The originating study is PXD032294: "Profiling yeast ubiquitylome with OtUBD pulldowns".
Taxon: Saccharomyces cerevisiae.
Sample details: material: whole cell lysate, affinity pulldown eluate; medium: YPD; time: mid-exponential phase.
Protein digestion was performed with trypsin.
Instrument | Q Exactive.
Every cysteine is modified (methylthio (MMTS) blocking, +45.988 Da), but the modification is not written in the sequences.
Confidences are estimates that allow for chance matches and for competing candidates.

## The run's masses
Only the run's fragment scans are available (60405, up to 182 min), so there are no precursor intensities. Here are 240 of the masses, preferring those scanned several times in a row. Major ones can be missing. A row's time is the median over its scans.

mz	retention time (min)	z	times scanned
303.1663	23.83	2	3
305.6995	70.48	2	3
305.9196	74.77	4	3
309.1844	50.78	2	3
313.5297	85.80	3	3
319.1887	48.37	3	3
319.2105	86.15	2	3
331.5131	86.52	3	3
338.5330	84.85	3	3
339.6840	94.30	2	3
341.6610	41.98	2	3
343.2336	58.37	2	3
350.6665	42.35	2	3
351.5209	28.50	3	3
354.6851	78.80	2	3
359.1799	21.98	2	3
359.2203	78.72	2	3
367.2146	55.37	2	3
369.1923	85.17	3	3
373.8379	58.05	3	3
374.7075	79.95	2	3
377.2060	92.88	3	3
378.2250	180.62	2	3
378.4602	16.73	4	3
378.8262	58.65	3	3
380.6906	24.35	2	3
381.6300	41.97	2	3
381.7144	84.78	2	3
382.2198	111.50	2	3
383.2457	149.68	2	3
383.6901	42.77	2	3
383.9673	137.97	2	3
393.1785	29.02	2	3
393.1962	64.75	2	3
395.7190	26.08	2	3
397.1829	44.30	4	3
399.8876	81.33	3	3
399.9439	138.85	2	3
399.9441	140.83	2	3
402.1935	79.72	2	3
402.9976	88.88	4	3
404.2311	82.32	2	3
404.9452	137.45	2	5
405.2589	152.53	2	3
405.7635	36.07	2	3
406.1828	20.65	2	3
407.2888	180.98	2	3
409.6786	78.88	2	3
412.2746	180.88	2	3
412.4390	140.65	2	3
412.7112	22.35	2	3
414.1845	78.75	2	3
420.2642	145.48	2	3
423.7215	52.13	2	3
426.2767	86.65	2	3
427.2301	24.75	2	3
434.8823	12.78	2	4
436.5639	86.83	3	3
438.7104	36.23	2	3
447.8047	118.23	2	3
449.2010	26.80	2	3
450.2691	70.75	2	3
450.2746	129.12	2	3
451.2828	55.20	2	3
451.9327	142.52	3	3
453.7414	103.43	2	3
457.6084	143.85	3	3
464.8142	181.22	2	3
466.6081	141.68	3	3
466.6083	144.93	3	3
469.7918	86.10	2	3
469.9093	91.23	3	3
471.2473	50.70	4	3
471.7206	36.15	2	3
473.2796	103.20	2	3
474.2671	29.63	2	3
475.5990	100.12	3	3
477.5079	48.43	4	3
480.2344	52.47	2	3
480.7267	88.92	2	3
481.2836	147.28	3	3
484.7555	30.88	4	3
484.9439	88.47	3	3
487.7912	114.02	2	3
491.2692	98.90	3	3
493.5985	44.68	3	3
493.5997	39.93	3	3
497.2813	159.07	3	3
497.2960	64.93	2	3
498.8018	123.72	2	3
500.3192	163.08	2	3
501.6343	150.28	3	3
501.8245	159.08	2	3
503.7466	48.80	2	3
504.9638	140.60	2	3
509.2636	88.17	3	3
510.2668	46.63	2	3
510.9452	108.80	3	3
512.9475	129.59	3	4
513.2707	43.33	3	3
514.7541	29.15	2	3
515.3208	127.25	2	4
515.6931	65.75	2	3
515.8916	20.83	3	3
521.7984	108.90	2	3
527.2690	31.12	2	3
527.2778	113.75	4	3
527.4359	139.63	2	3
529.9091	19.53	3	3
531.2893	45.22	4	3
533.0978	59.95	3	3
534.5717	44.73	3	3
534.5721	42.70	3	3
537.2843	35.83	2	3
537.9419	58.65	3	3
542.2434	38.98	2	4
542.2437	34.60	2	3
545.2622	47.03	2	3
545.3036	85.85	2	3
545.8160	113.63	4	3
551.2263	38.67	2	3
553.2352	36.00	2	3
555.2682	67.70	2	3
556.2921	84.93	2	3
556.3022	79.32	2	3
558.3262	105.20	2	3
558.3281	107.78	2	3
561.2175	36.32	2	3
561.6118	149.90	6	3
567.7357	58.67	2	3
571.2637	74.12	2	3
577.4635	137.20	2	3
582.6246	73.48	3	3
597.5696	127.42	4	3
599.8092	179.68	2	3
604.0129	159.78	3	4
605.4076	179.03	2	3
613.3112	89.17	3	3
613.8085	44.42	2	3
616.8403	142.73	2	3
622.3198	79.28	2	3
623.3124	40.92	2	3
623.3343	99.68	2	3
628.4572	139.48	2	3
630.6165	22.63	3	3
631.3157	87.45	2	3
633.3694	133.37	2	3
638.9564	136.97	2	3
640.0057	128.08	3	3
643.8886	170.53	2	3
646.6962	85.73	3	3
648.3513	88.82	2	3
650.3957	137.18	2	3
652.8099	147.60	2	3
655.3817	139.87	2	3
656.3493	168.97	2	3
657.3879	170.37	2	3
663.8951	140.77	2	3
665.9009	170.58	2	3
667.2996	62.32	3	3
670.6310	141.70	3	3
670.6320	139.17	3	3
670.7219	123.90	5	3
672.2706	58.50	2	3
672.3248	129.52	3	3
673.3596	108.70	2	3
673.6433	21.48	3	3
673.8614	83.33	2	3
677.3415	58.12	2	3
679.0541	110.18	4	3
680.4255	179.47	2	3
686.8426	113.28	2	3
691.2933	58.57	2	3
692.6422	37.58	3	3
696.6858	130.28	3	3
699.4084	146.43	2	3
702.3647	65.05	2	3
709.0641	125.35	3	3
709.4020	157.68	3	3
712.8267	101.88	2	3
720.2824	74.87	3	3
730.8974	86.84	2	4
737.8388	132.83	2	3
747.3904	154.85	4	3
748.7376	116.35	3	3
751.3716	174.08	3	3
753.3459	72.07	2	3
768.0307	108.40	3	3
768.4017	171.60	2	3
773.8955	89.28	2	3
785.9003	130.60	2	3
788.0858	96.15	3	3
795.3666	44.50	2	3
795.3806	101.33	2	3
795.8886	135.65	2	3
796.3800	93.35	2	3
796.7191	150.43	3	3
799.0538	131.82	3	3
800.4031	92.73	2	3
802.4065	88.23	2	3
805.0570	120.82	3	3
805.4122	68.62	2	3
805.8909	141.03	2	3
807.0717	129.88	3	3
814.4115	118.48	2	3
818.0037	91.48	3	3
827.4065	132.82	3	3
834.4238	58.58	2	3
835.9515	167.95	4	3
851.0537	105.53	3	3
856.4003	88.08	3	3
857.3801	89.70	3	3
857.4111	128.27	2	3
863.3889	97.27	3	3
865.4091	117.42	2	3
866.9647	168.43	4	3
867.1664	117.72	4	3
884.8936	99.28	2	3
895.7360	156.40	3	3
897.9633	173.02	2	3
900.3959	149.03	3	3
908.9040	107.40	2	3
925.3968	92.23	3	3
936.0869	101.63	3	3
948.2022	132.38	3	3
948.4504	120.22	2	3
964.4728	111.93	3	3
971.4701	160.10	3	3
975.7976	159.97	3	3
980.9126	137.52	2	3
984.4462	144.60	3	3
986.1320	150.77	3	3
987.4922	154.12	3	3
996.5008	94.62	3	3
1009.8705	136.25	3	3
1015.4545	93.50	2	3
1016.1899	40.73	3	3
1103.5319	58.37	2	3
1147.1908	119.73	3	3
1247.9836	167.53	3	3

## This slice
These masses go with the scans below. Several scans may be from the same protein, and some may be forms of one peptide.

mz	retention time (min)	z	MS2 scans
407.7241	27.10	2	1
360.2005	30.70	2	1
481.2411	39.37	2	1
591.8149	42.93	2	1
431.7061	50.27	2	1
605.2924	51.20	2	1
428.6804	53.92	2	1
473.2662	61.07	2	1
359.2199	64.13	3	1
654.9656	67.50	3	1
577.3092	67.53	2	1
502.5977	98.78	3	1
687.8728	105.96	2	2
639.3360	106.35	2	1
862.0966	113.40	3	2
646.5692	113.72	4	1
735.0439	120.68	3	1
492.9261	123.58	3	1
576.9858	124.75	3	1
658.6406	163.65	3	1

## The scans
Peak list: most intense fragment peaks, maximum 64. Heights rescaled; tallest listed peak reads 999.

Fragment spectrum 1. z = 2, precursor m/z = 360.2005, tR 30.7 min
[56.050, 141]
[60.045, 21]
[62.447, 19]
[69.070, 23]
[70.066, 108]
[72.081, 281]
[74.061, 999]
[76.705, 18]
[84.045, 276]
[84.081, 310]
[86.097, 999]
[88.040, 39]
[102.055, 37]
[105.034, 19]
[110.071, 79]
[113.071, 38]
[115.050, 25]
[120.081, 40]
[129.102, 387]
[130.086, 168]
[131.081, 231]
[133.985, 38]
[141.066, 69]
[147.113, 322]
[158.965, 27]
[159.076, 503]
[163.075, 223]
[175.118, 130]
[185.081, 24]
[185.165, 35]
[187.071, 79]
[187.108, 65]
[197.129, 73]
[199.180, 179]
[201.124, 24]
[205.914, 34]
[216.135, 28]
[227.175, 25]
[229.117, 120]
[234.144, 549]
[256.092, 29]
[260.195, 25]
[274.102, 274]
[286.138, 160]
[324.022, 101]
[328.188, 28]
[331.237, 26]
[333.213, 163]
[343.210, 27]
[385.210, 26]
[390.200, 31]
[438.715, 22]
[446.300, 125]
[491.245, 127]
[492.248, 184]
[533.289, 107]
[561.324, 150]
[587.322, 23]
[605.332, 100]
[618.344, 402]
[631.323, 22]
Explained peaks: 60.045 S immonium | 72.081 V immonium | 74.061 a1 | 84.081 K-NH3 immonium | 86.097 L/I immonium | 88.040 D immonium | 129.102 y1-H2O | 130.086 y1-NH3 | 131.081 a2 | 141.066 b2-H2O | 147.113 y1 | 159.076 b2 | 187.108 int VS | 201.124 int DL-CO | 216.135 y2-H2O | 229.117 int DL | 234.144 y2 | 256.092 b3-H2O | 274.102 b3 | 286.138 int GDL | 328.188 int DLV | 333.213 y3 | 385.210 int GDLV | 446.300 y4 | 561.324 y5 | 618.344 y6
Putative peptide: TGDLVSK (99%)
Source protein: U3 small nucleolar RNA-associated protein 12 (DIP2, Q12220)

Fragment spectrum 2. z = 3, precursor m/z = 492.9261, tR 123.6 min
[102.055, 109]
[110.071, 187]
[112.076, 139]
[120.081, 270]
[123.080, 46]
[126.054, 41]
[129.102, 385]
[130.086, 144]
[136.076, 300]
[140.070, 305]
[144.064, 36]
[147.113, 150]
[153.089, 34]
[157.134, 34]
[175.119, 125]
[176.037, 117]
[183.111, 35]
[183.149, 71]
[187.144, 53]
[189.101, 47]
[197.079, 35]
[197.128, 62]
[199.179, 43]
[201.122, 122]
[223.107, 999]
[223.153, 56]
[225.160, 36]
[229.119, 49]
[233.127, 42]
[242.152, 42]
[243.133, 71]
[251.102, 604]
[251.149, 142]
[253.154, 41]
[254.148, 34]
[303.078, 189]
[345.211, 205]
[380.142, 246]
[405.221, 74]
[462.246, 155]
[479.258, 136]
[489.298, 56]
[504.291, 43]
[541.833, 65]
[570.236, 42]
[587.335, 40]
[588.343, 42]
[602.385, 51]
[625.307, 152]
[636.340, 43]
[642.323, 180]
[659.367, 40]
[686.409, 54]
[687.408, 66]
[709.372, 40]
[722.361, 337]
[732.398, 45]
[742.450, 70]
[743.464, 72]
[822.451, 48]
Explained peaks: 102.055 E immonium | 110.071 H immonium | 136.076 Y immonium | 175.119 y1 | 223.153 a2 | 251.149 b2 | 462.246 y3 | 479.258 b4 | 625.307 y4 | 642.323 b5 | 722.361 y5
Putative peptide: HLVEYLPYWTR (99%)
Source protein: Uncharacterized protein ANR2 (ANR2, P36090)

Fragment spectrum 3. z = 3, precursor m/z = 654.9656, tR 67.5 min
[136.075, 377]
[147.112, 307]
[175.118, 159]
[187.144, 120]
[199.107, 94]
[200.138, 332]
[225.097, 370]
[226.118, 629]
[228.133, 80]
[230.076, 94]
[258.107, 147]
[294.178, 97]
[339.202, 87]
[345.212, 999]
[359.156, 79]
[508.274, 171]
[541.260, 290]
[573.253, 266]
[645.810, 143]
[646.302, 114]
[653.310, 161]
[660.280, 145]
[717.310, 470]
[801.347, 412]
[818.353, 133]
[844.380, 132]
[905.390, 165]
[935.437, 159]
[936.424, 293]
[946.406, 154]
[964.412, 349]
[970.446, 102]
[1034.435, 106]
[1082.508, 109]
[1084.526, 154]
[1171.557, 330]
Explained peaks: 175.118 y1 | 258.107 b3-H2O | 339.202 int PQI | 359.156 y7++ | 541.260 int PQISD | 573.253 y5 | 653.310 y7-CH4SO | 660.280 y6 | 717.310 y7 | 818.353 y8 | 844.380 y16++ | 905.390 y9 | 1034.435 y10
Putative peptide: SSTPQISDIESTGSGGM[+15.9949]HR (90%)
Source protein: Transposon Ty1-ER2 Gag-Pol polyprotein (TY1B-ER2, Q03619) (or a close relative)

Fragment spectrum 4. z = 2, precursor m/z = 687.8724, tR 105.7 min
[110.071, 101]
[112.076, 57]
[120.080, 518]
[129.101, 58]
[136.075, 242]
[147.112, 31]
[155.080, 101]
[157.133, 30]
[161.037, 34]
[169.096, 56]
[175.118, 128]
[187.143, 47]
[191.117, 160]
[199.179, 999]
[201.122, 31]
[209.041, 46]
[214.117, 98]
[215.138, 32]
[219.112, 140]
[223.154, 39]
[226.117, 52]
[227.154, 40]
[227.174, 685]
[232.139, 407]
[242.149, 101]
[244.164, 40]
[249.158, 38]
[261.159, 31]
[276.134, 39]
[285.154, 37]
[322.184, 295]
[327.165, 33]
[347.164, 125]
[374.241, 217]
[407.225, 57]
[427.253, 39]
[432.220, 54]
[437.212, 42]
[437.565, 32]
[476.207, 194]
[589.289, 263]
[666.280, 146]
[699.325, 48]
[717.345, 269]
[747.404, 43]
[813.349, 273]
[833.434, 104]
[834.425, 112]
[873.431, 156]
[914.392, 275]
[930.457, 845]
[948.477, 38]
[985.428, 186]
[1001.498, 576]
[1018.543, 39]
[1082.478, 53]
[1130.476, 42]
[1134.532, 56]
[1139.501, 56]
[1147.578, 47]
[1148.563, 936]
Explained peaks: nothing assigned
Putative peptide: none found

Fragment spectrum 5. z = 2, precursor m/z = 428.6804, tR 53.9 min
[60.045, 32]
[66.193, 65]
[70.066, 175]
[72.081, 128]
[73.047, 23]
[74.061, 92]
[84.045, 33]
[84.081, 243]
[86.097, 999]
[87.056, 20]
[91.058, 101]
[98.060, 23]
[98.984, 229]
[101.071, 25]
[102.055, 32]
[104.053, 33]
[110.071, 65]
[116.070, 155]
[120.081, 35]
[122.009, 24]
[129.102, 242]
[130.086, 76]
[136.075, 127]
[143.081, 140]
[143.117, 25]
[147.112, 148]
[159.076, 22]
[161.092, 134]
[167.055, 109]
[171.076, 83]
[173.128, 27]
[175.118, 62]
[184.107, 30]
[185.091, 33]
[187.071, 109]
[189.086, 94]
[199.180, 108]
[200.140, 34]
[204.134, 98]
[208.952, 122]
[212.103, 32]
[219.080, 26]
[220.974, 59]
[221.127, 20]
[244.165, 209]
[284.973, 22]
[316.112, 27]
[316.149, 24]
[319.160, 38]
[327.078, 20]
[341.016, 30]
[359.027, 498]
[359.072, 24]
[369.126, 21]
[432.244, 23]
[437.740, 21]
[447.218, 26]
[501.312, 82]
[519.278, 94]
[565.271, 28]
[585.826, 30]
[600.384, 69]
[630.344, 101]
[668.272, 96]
Explained peaks: 60.045 a1 | 74.061 T immonium | 84.081 K-NH3 immonium | 86.097 L/I immonium | 129.102 y1-H2O | 130.086 y1-NH3 | 147.112 y1 | 161.092 a2 | 171.076 b2-H2O | 189.086 b2 | 204.134 y2 | 316.149 int SLD | 319.160 y3 | 432.244 y4 | 519.278 y5 | 668.272 y6
Putative peptide: STCSLDGK (99%)
Source protein: Killer toxin-resistance protein 5 (KRE5, P22023)

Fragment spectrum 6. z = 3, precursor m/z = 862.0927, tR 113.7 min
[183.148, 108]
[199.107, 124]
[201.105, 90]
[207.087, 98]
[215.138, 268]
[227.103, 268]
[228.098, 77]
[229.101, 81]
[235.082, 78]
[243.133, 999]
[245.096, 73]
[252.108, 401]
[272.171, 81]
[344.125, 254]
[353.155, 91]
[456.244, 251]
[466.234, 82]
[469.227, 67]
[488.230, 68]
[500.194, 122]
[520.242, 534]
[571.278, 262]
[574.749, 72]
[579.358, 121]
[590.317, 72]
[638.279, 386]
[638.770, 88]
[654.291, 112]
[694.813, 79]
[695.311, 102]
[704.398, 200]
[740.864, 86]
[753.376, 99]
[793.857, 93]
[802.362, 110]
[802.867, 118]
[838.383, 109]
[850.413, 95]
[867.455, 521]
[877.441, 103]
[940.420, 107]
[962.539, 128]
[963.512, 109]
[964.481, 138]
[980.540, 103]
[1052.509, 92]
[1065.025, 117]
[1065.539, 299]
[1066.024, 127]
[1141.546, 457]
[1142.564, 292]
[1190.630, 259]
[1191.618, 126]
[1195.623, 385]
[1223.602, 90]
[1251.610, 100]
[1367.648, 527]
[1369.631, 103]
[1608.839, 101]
Explained peaks: 235.082 b2-NH3 | 252.108 b2 | 353.155 b3 | 466.234 b4 | 488.230 b8++ | 638.279 b11++ | 694.813 b12++ | 695.311 b12++ M+1 | 704.398 y7 | 793.857 b14-NH3++ | 802.362 b14++ | 802.867 b14++ M+1 | 838.383 b7 | 867.455 y8 | 962.539 y9-H2O | 963.512 y9-NH3 | 980.540 y9 | 1195.623 y11 | 1223.602 y22++ | 1608.839 y15
Putative peptide: HNTLWADHGDQISQIYTGTNALK with an M+1 precursor (99%)
Source protein: Polyphosphatidylinositol phosphatase INP53 (INP53, Q12271)

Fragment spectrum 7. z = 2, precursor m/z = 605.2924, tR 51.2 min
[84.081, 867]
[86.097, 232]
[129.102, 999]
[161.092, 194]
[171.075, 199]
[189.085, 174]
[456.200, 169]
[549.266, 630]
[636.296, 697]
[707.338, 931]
Explained peaks: 84.081 K-NH3 immonium | 86.097 L/I immonium | 129.102 y1-H2O | 161.092 a2 | 171.075 b2-H2O | 189.085 b2 | 549.266 y5 | 636.296 y6 | 707.338 y7
Putative peptide: STSNLASPMSSK (90%)
Source protein: Polyphosphatidylinositol phosphatase INP53 (INP53, Q12271)

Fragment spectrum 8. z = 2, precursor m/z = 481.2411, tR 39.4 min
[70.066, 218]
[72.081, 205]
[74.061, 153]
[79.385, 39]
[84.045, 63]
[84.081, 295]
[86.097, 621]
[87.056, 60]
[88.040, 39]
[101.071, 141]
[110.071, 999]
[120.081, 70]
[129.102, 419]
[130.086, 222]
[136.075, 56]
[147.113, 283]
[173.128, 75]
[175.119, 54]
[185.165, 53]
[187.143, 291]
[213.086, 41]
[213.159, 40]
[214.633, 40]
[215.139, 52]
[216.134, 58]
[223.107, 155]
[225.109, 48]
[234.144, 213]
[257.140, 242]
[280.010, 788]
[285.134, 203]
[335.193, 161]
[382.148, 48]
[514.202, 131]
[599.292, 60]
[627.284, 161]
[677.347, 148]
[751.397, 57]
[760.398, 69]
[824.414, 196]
Explained peaks: 74.061 T immonium | 84.081 K-NH3 immonium | 86.097 L/I immonium | 87.056 N immonium | 88.040 D immonium | 110.071 H immonium | 120.081 F immonium | 129.102 y1-H2O | 130.086 y1-NH3 | 147.113 y1 | 187.143 int LT-CO | 215.139 int LT | 216.134 y2-H2O | 234.144 y2 | 257.140 a2 | 285.134 b2 | 335.193 y3 | 382.148 b3-H2O | 514.202 b4 | 599.292 a5 | 627.284 b5 | 677.347 y6 | 824.414 y7
Putative peptide: HFDNLTSK (99%)
Source protein: Phosphatidylinositol 4,5-bisphosphate 5-phosphatase INP51 (INP51, P40559)

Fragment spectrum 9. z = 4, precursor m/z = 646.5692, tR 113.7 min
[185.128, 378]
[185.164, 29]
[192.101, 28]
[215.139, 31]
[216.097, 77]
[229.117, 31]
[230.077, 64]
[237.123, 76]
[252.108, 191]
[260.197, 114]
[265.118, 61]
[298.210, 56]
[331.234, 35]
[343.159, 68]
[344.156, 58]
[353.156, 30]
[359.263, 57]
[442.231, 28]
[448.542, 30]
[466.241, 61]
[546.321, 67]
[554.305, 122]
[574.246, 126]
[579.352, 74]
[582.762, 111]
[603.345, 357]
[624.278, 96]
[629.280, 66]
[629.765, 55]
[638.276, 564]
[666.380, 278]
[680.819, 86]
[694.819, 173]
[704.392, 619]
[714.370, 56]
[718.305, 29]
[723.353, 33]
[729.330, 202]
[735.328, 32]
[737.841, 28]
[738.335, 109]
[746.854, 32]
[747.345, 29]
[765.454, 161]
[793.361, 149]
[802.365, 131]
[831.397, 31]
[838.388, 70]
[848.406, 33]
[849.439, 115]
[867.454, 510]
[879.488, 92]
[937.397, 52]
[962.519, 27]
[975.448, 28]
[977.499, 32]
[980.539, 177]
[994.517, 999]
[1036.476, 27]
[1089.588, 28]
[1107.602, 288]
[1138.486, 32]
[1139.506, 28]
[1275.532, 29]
Explained peaks: 185.128 int AL | 215.139 int TL | 216.097 int NT | 237.123 int YT-CO | 252.108 b2 | 260.197 y2 | 265.118 int YT | 331.234 y3 | 344.156 int GTNA | 353.156 b3 | 466.241 b4 | 546.321 y5 | 574.246 b10++ | 603.345 y6 | 629.765 b11-NH3++ | 638.276 b11++ | 694.819 b12++ | 704.392 y7 | 723.353 b6 | 729.330 b13-H2O++ | 738.335 b13++ | 793.361 b14-H2O++ | 802.365 b14++ | 838.388 b7 | 849.439 y8-H2O | 867.454 y8 | 962.519 y9-H2O | 975.448 b8 | 980.539 y9
Putative peptide: HNTLWADHGDQISQIYTGTNALK (99%)
Source protein: Polyphosphatidylinositol phosphatase INP53 (INP53, Q12271)

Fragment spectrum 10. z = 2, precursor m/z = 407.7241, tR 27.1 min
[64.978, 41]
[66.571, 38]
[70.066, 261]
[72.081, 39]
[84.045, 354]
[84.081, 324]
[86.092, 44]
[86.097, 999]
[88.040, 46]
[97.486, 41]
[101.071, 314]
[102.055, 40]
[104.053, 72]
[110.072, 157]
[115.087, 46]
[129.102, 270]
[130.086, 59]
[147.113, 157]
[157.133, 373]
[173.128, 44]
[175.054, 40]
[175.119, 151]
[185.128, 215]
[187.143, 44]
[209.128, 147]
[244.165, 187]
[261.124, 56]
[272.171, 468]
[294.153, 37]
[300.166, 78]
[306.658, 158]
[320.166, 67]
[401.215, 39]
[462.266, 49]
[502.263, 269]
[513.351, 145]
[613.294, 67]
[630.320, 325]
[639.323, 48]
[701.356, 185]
Explained peaks: 70.066 P immonium | 84.045 E-H2O immonium | 86.097 L/I immonium | 101.071 Q immonium | 102.055 E immonium | 157.133 a2 | 175.119 y1 | 185.128 b2 | 272.171 y2 | 306.658 y5-H2O++ | 401.215 y3 | 502.263 y4 | 613.294 y5-NH3 | 630.320 y5 | 701.356 y6
Putative peptide: LAQTEPR (99%)
Source protein: Vacuolar protein 8 (VAC8, P39968)

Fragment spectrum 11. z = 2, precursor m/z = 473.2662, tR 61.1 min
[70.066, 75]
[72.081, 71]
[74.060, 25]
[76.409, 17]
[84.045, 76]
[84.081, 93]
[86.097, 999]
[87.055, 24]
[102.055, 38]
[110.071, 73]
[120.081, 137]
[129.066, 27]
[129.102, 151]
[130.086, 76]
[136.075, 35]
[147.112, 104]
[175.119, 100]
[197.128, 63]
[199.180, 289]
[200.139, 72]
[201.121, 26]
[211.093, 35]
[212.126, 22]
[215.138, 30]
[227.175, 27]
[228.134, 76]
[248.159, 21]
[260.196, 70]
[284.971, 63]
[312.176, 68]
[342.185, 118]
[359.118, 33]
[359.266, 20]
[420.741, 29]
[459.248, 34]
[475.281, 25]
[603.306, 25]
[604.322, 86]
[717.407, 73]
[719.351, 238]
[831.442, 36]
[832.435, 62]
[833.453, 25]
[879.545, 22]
Explained peaks: 74.060 T immonium | 84.045 E-H2O immonium | 84.081 K-NH3 immonium | 86.097 L/I immonium | 87.055 N immonium | 102.055 E immonium | 129.102 y1-H2O | 130.086 y1-NH3 | 147.112 y1 | 197.128 int LT-H2O | 199.180 a2 | 200.139 int NL-CO | 215.138 int LT | 227.175 b2 | 228.134 int NL | 248.159 y2 | 359.118 int DEN | 475.281 y4 | 604.322 y5 | 719.351 y6 | 832.435 y7
Putative peptide: LIDENLTK (99%)
Source protein: Glutamate decarboxylase (GAD1, Q04792)

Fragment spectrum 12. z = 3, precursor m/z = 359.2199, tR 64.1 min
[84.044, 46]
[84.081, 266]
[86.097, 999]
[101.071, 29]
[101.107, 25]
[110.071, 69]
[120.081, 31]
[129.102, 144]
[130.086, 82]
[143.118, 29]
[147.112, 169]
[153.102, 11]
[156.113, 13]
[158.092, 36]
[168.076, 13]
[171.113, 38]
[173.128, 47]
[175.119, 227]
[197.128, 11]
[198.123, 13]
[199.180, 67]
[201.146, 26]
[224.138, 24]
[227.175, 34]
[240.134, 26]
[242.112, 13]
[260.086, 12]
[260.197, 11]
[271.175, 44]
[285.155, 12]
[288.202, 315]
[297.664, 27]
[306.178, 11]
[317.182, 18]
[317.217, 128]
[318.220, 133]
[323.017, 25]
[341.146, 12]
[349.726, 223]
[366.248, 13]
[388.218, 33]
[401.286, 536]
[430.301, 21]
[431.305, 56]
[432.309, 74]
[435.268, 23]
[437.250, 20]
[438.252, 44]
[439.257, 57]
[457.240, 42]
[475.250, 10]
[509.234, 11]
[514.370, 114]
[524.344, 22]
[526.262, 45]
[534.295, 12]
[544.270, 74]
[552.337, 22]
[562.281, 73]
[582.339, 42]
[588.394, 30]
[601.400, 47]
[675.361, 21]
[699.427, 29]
Explained peaks: 84.081 K-NH3 immonium | 86.097 L/I immonium | 101.107 a1 | 158.092 y1-NH3 | 175.119 y1 | 198.123 b2-H2O | 199.180 int LL-CO | 201.146 y3++ | 227.175 int LL | 271.175 y2-NH3 | 288.202 y2 | 317.182 b3 | 388.218 b4 | 401.286 y3 | 457.240 b5-H2O | 475.250 b5 | 514.370 y4 | 544.270 b6-H2O | 562.281 b6 | 601.400 y5 | 675.361 b7
Putative peptide: KSTASSLLLR (99%)
Source protein: Ubiquitin-conjugating enzyme E2-34 kDa (CDC34, P14682)

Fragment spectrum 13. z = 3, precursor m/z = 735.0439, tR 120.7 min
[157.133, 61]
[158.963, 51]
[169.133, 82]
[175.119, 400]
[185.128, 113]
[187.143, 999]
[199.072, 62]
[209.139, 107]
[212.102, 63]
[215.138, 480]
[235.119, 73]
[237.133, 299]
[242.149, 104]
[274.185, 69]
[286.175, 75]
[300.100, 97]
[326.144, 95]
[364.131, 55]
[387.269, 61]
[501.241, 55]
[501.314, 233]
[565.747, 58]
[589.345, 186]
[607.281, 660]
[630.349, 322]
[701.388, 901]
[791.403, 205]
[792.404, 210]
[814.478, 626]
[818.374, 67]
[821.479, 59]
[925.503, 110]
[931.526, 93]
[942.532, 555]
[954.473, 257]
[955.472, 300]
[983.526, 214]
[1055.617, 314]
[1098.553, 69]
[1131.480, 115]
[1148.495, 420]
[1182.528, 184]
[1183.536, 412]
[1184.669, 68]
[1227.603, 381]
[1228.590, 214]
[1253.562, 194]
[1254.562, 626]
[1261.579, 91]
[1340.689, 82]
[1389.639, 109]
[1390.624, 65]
Explained peaks: 157.133 int IA-CO | 175.119 y1 | 185.128 int IA | 209.139 a2 | 212.102 int PN | 237.133 b2 | 242.149 int IQ | 274.185 y2 | 326.144 int PNN | 387.269 y3 | 501.314 y4 | 565.747 b11-H2O++ | 607.281 b6 | 630.349 y5 | 701.388 y6 | 814.478 y7 | 818.374 b8 | 925.503 y8-NH3 | 942.532 y8 | 1055.617 y9 | 1131.480 b11-NH3 | 1148.495 b11 | 1184.669 y10 | 1261.579 b12 | 1389.639 b13
Putative peptide: HVSGPEPNNSEIQIAENLVR (99%)
Source protein: Uncharacterized protein ANR2 (ANR2, P36090)

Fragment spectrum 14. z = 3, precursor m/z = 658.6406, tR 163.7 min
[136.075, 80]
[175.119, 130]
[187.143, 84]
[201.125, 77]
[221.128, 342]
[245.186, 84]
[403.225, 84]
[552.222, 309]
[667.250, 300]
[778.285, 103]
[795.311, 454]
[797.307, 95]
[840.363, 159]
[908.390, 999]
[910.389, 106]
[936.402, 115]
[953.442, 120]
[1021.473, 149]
Explained peaks: 136.075 Y immonium | 175.119 y1 | 221.128 a2 | 403.225 y3 | 552.222 y4 | 667.250 y5 | 778.285 y6-NH3 | 795.311 y6 | 840.363 b7 | 908.390 y7 | 936.402 b8-NH3 | 953.442 b8 | 1021.473 y8
Putative peptide: TFDQYANLILQDCVER (99%)
Source protein: LSM1-LSM7 complex subunit LSM1 (LSM1, P47017)

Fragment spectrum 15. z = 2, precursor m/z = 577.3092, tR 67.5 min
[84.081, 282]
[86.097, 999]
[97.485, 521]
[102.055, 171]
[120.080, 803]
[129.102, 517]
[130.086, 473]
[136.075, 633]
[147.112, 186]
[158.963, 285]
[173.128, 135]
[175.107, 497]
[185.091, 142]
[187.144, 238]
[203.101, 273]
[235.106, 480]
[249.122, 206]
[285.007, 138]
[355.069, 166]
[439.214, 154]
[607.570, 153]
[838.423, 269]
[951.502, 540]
Explained peaks: 84.081 K-NH3 immonium | 86.097 L/I immonium | 102.055 E immonium | 129.102 y1-H2O | 130.086 y1-NH3 | 136.075 Y immonium | 147.112 y1 | 175.107 a2 | 185.091 b2-H2O | 203.101 b2 | 439.214 y3 | 838.423 y7 | 951.502 y8
Putative peptide: TTLGTQIYEK (90%)
Source protein: Phosphatidylinositol 4,5-bisphosphate 5-phosphatase INP51 (INP51, P40559)

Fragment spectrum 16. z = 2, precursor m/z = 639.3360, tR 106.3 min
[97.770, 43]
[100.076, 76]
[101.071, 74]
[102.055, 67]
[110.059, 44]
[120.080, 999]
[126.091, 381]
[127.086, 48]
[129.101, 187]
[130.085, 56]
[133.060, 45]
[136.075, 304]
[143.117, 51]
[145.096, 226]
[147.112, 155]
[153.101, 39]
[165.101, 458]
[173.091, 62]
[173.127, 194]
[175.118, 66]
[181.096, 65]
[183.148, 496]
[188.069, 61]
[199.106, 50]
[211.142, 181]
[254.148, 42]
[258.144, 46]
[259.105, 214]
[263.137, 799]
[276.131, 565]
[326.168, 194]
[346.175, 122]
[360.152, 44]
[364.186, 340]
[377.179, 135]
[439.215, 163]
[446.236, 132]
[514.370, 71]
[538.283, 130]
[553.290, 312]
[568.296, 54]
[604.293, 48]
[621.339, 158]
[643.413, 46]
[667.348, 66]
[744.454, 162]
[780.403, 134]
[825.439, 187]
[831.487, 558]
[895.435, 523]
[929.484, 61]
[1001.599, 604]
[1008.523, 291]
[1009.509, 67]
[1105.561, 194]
Explained peaks: 102.055 E immonium | 129.101 y1-H2O | 130.085 y1-NH3 | 136.075 Y immonium | 145.096 a2 | 147.112 y1 | 173.091 b2 | 258.144 y2-H2O | 326.168 int PLD | 439.215 y3 | 538.283 y4 | 553.290 y9++ | 568.296 int PLDLE | 780.403 y6 | 895.435 y7 | 1008.523 y8 | 1105.561 y9
Putative peptide: ATPLDLEVYEK (99%)
Source protein: Uncharacterized protein ANR2 (ANR2, P36090)

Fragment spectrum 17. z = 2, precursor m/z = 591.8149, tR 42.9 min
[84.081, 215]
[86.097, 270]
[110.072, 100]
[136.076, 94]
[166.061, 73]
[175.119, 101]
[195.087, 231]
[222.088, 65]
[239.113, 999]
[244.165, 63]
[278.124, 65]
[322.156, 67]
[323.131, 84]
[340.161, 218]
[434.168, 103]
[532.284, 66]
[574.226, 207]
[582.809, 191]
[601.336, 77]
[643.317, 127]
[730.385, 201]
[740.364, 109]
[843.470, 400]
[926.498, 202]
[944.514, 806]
Explained peaks: 86.097 L/I immonium | 110.072 H immonium | 175.119 y1 | 239.113 b2 | 340.161 b3 | 532.284 y9-H2O++ | 582.809 precursor-H2O++ | 601.336 y5 | 730.385 y6 | 843.470 y7 | 926.498 y8-H2O | 944.514 y8
Putative peptide: THTIELQGQR (99%)
Source protein: U3 small nucleolar RNA-associated protein 12 (DIP2, Q12220)

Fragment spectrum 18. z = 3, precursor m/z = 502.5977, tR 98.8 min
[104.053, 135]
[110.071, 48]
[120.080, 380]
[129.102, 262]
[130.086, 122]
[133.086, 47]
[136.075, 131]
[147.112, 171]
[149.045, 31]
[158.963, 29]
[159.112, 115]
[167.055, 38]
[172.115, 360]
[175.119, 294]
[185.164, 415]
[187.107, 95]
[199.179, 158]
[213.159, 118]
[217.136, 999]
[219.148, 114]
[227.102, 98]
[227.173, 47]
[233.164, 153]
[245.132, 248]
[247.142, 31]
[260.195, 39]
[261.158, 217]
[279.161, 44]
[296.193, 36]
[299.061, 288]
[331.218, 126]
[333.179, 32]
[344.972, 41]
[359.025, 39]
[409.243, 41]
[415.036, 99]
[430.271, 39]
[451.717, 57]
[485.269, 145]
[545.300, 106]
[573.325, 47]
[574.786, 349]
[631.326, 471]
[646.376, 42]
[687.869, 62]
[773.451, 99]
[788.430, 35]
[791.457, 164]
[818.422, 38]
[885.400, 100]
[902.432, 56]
Explained peaks: 104.053 M immonium | 120.080 F immonium | 159.112 int VS-CO | 175.119 y1 | 187.107 int VS | 199.179 int II-CO | 217.136 a2 | 219.148 int FV-CO | 227.102 int EP | 227.173 int II | 233.164 int IF-CO | 245.132 b2 | 247.142 int FV | 261.158 int IF | 279.161 y4++ | 331.218 y2 | 451.717 y7++ | 574.786 y9++ | 631.326 y10++ | 687.869 y11++ | 885.400 y7-NH3 | 902.432 y7
Putative peptide: MIIFVSEEPERR (99%)
Source protein: Polyphosphatidylinositol phosphatase INP53 (INP53, Q12271)

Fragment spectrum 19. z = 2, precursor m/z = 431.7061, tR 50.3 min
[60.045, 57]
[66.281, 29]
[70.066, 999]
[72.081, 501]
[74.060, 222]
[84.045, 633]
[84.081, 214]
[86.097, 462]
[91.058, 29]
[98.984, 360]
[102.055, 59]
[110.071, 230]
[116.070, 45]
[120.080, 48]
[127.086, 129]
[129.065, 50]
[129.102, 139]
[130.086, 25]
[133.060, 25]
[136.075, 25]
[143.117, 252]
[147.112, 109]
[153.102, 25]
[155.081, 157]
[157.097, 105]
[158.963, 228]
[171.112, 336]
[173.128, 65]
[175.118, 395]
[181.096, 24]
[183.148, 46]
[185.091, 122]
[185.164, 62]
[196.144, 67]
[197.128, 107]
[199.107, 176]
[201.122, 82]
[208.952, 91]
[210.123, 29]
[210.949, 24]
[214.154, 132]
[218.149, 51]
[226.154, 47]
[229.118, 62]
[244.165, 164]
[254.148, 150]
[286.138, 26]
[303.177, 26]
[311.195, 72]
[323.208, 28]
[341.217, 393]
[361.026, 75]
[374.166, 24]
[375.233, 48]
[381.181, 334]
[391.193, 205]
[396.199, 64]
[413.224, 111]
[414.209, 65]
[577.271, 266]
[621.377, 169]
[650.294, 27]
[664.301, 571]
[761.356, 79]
Explained peaks: 60.045 S immonium | 70.066 P immonium | 74.060 a1 | 171.112 a2 | 175.118 y1 | 181.096 b2-H2O | 199.107 b2 | 286.138 b3 | 374.166 y3-NH3 | 381.181 y6++ | 391.193 y3 | 577.271 y4 | 664.301 y5 | 761.356 y6
Putative peptide: TPSWTDR (99%)
Source protein: Polyphosphatidylinositol phosphatase INP53 (INP53, Q12271) (or a close relative)

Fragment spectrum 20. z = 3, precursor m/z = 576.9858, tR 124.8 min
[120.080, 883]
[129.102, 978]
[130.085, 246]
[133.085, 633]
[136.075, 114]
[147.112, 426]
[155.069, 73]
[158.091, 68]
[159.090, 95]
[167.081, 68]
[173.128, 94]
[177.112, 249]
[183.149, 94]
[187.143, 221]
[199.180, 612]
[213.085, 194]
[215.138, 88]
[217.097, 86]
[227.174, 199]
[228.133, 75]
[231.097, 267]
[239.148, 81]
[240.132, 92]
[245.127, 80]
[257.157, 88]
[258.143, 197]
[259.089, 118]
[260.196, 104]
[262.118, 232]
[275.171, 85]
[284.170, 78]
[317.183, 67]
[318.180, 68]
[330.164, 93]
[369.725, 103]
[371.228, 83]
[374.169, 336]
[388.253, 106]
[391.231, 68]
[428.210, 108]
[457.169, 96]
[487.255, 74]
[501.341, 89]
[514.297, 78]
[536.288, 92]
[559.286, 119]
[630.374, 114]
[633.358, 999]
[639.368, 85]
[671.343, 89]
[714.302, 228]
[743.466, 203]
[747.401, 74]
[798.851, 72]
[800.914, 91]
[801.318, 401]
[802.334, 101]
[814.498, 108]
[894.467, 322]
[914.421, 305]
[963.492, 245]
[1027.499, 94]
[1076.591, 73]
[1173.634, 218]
Explained peaks: 129.102 y1-H2O | 130.085 y1-NH3 | 147.112 y1 | 257.157 y2-H2O | 258.143 y2-NH3 | 275.171 y2 | 318.180 b6-H2O++ | 371.228 y3-NH3 | 388.253 y3 | 428.210 b4 | 501.341 y4 | 630.374 y5 | 671.343 b12++ | 743.466 y6 | 800.914 y14++ | 814.498 y7 | 963.492 y8 | 1076.591 y9 | 1173.634 y10
Putative peptide: KPSDKPLCAIELLQK (99%)
Source protein: Polyphosphatidylinositol phosphatase INP53 (INP53, Q12271)

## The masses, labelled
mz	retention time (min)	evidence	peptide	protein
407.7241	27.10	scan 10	LAQTEPR	VAC8
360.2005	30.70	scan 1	TGDLVSK	DIP2
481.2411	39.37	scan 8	HFDNLTSK	INP51
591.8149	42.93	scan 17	THTIELQGQR	DIP2
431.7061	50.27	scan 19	TPSWTDR	INP53 (or a close relative)
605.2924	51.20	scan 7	STSNLASPMSSK	INP53
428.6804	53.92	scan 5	STCSLDGK	KRE5
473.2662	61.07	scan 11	LIDENLTK	GAD1
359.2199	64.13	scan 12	KSTASSLLLR	CDC34
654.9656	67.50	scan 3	SSTPQISDIESTGSGGM[+15.9949]HR	TY1B-ER2 (or a close relative)
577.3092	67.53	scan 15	TTLGTQIYEK	INP51
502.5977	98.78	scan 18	MIIFVSEEPERR	INP53
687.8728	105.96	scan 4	not assigned	-
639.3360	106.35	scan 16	ATPLDLEVYEK	ANR2
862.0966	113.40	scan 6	HNTLWADHGDQISQIYTGTNALK with an M+1 precursor	INP53
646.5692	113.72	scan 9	HNTLWADHGDQISQIYTGTNALK	INP53
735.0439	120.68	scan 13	HVSGPEPNNSEIQIAENLVR	ANR2
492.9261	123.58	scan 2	HLVEYLPYWTR	ANR2
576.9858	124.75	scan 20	KPSDKPLCAIELLQK	INP53
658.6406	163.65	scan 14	TFDQYANLILQDCVER	LSM1

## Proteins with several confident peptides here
- Scans 1 and 17: 2 peptides of U3 small nucleolar RNA-associated protein 12 (DIP2, Q12220). These scans cover residues 56-62 and 382-391 of its 943 residues.
- Scans 2, 13 and 16: 3 peptides of Uncharacterized protein ANR2 (ANR2, P36090). These scans cover residues 211-221, 351-361 and 420-439 of its 516 residues.
- Scans 6, 7, 9, 18, 19 and 20: 5 peptides of Polyphosphatidylinositol phosphatase INP53 (INP53, Q12271). These scans cover residues 1-12, 30-44, 465-487, 820-826 and 1029-1040 of its 1107 residues. 1 of the peptides could also come from a close relative.
- Scans 8 and 15: 2 peptides of Phosphatidylinositol 4,5-bisphosphate 5-phosphatase INP51 (INP51, P40559). These scans cover residues 330-337 and 833-842 of its 946 residues.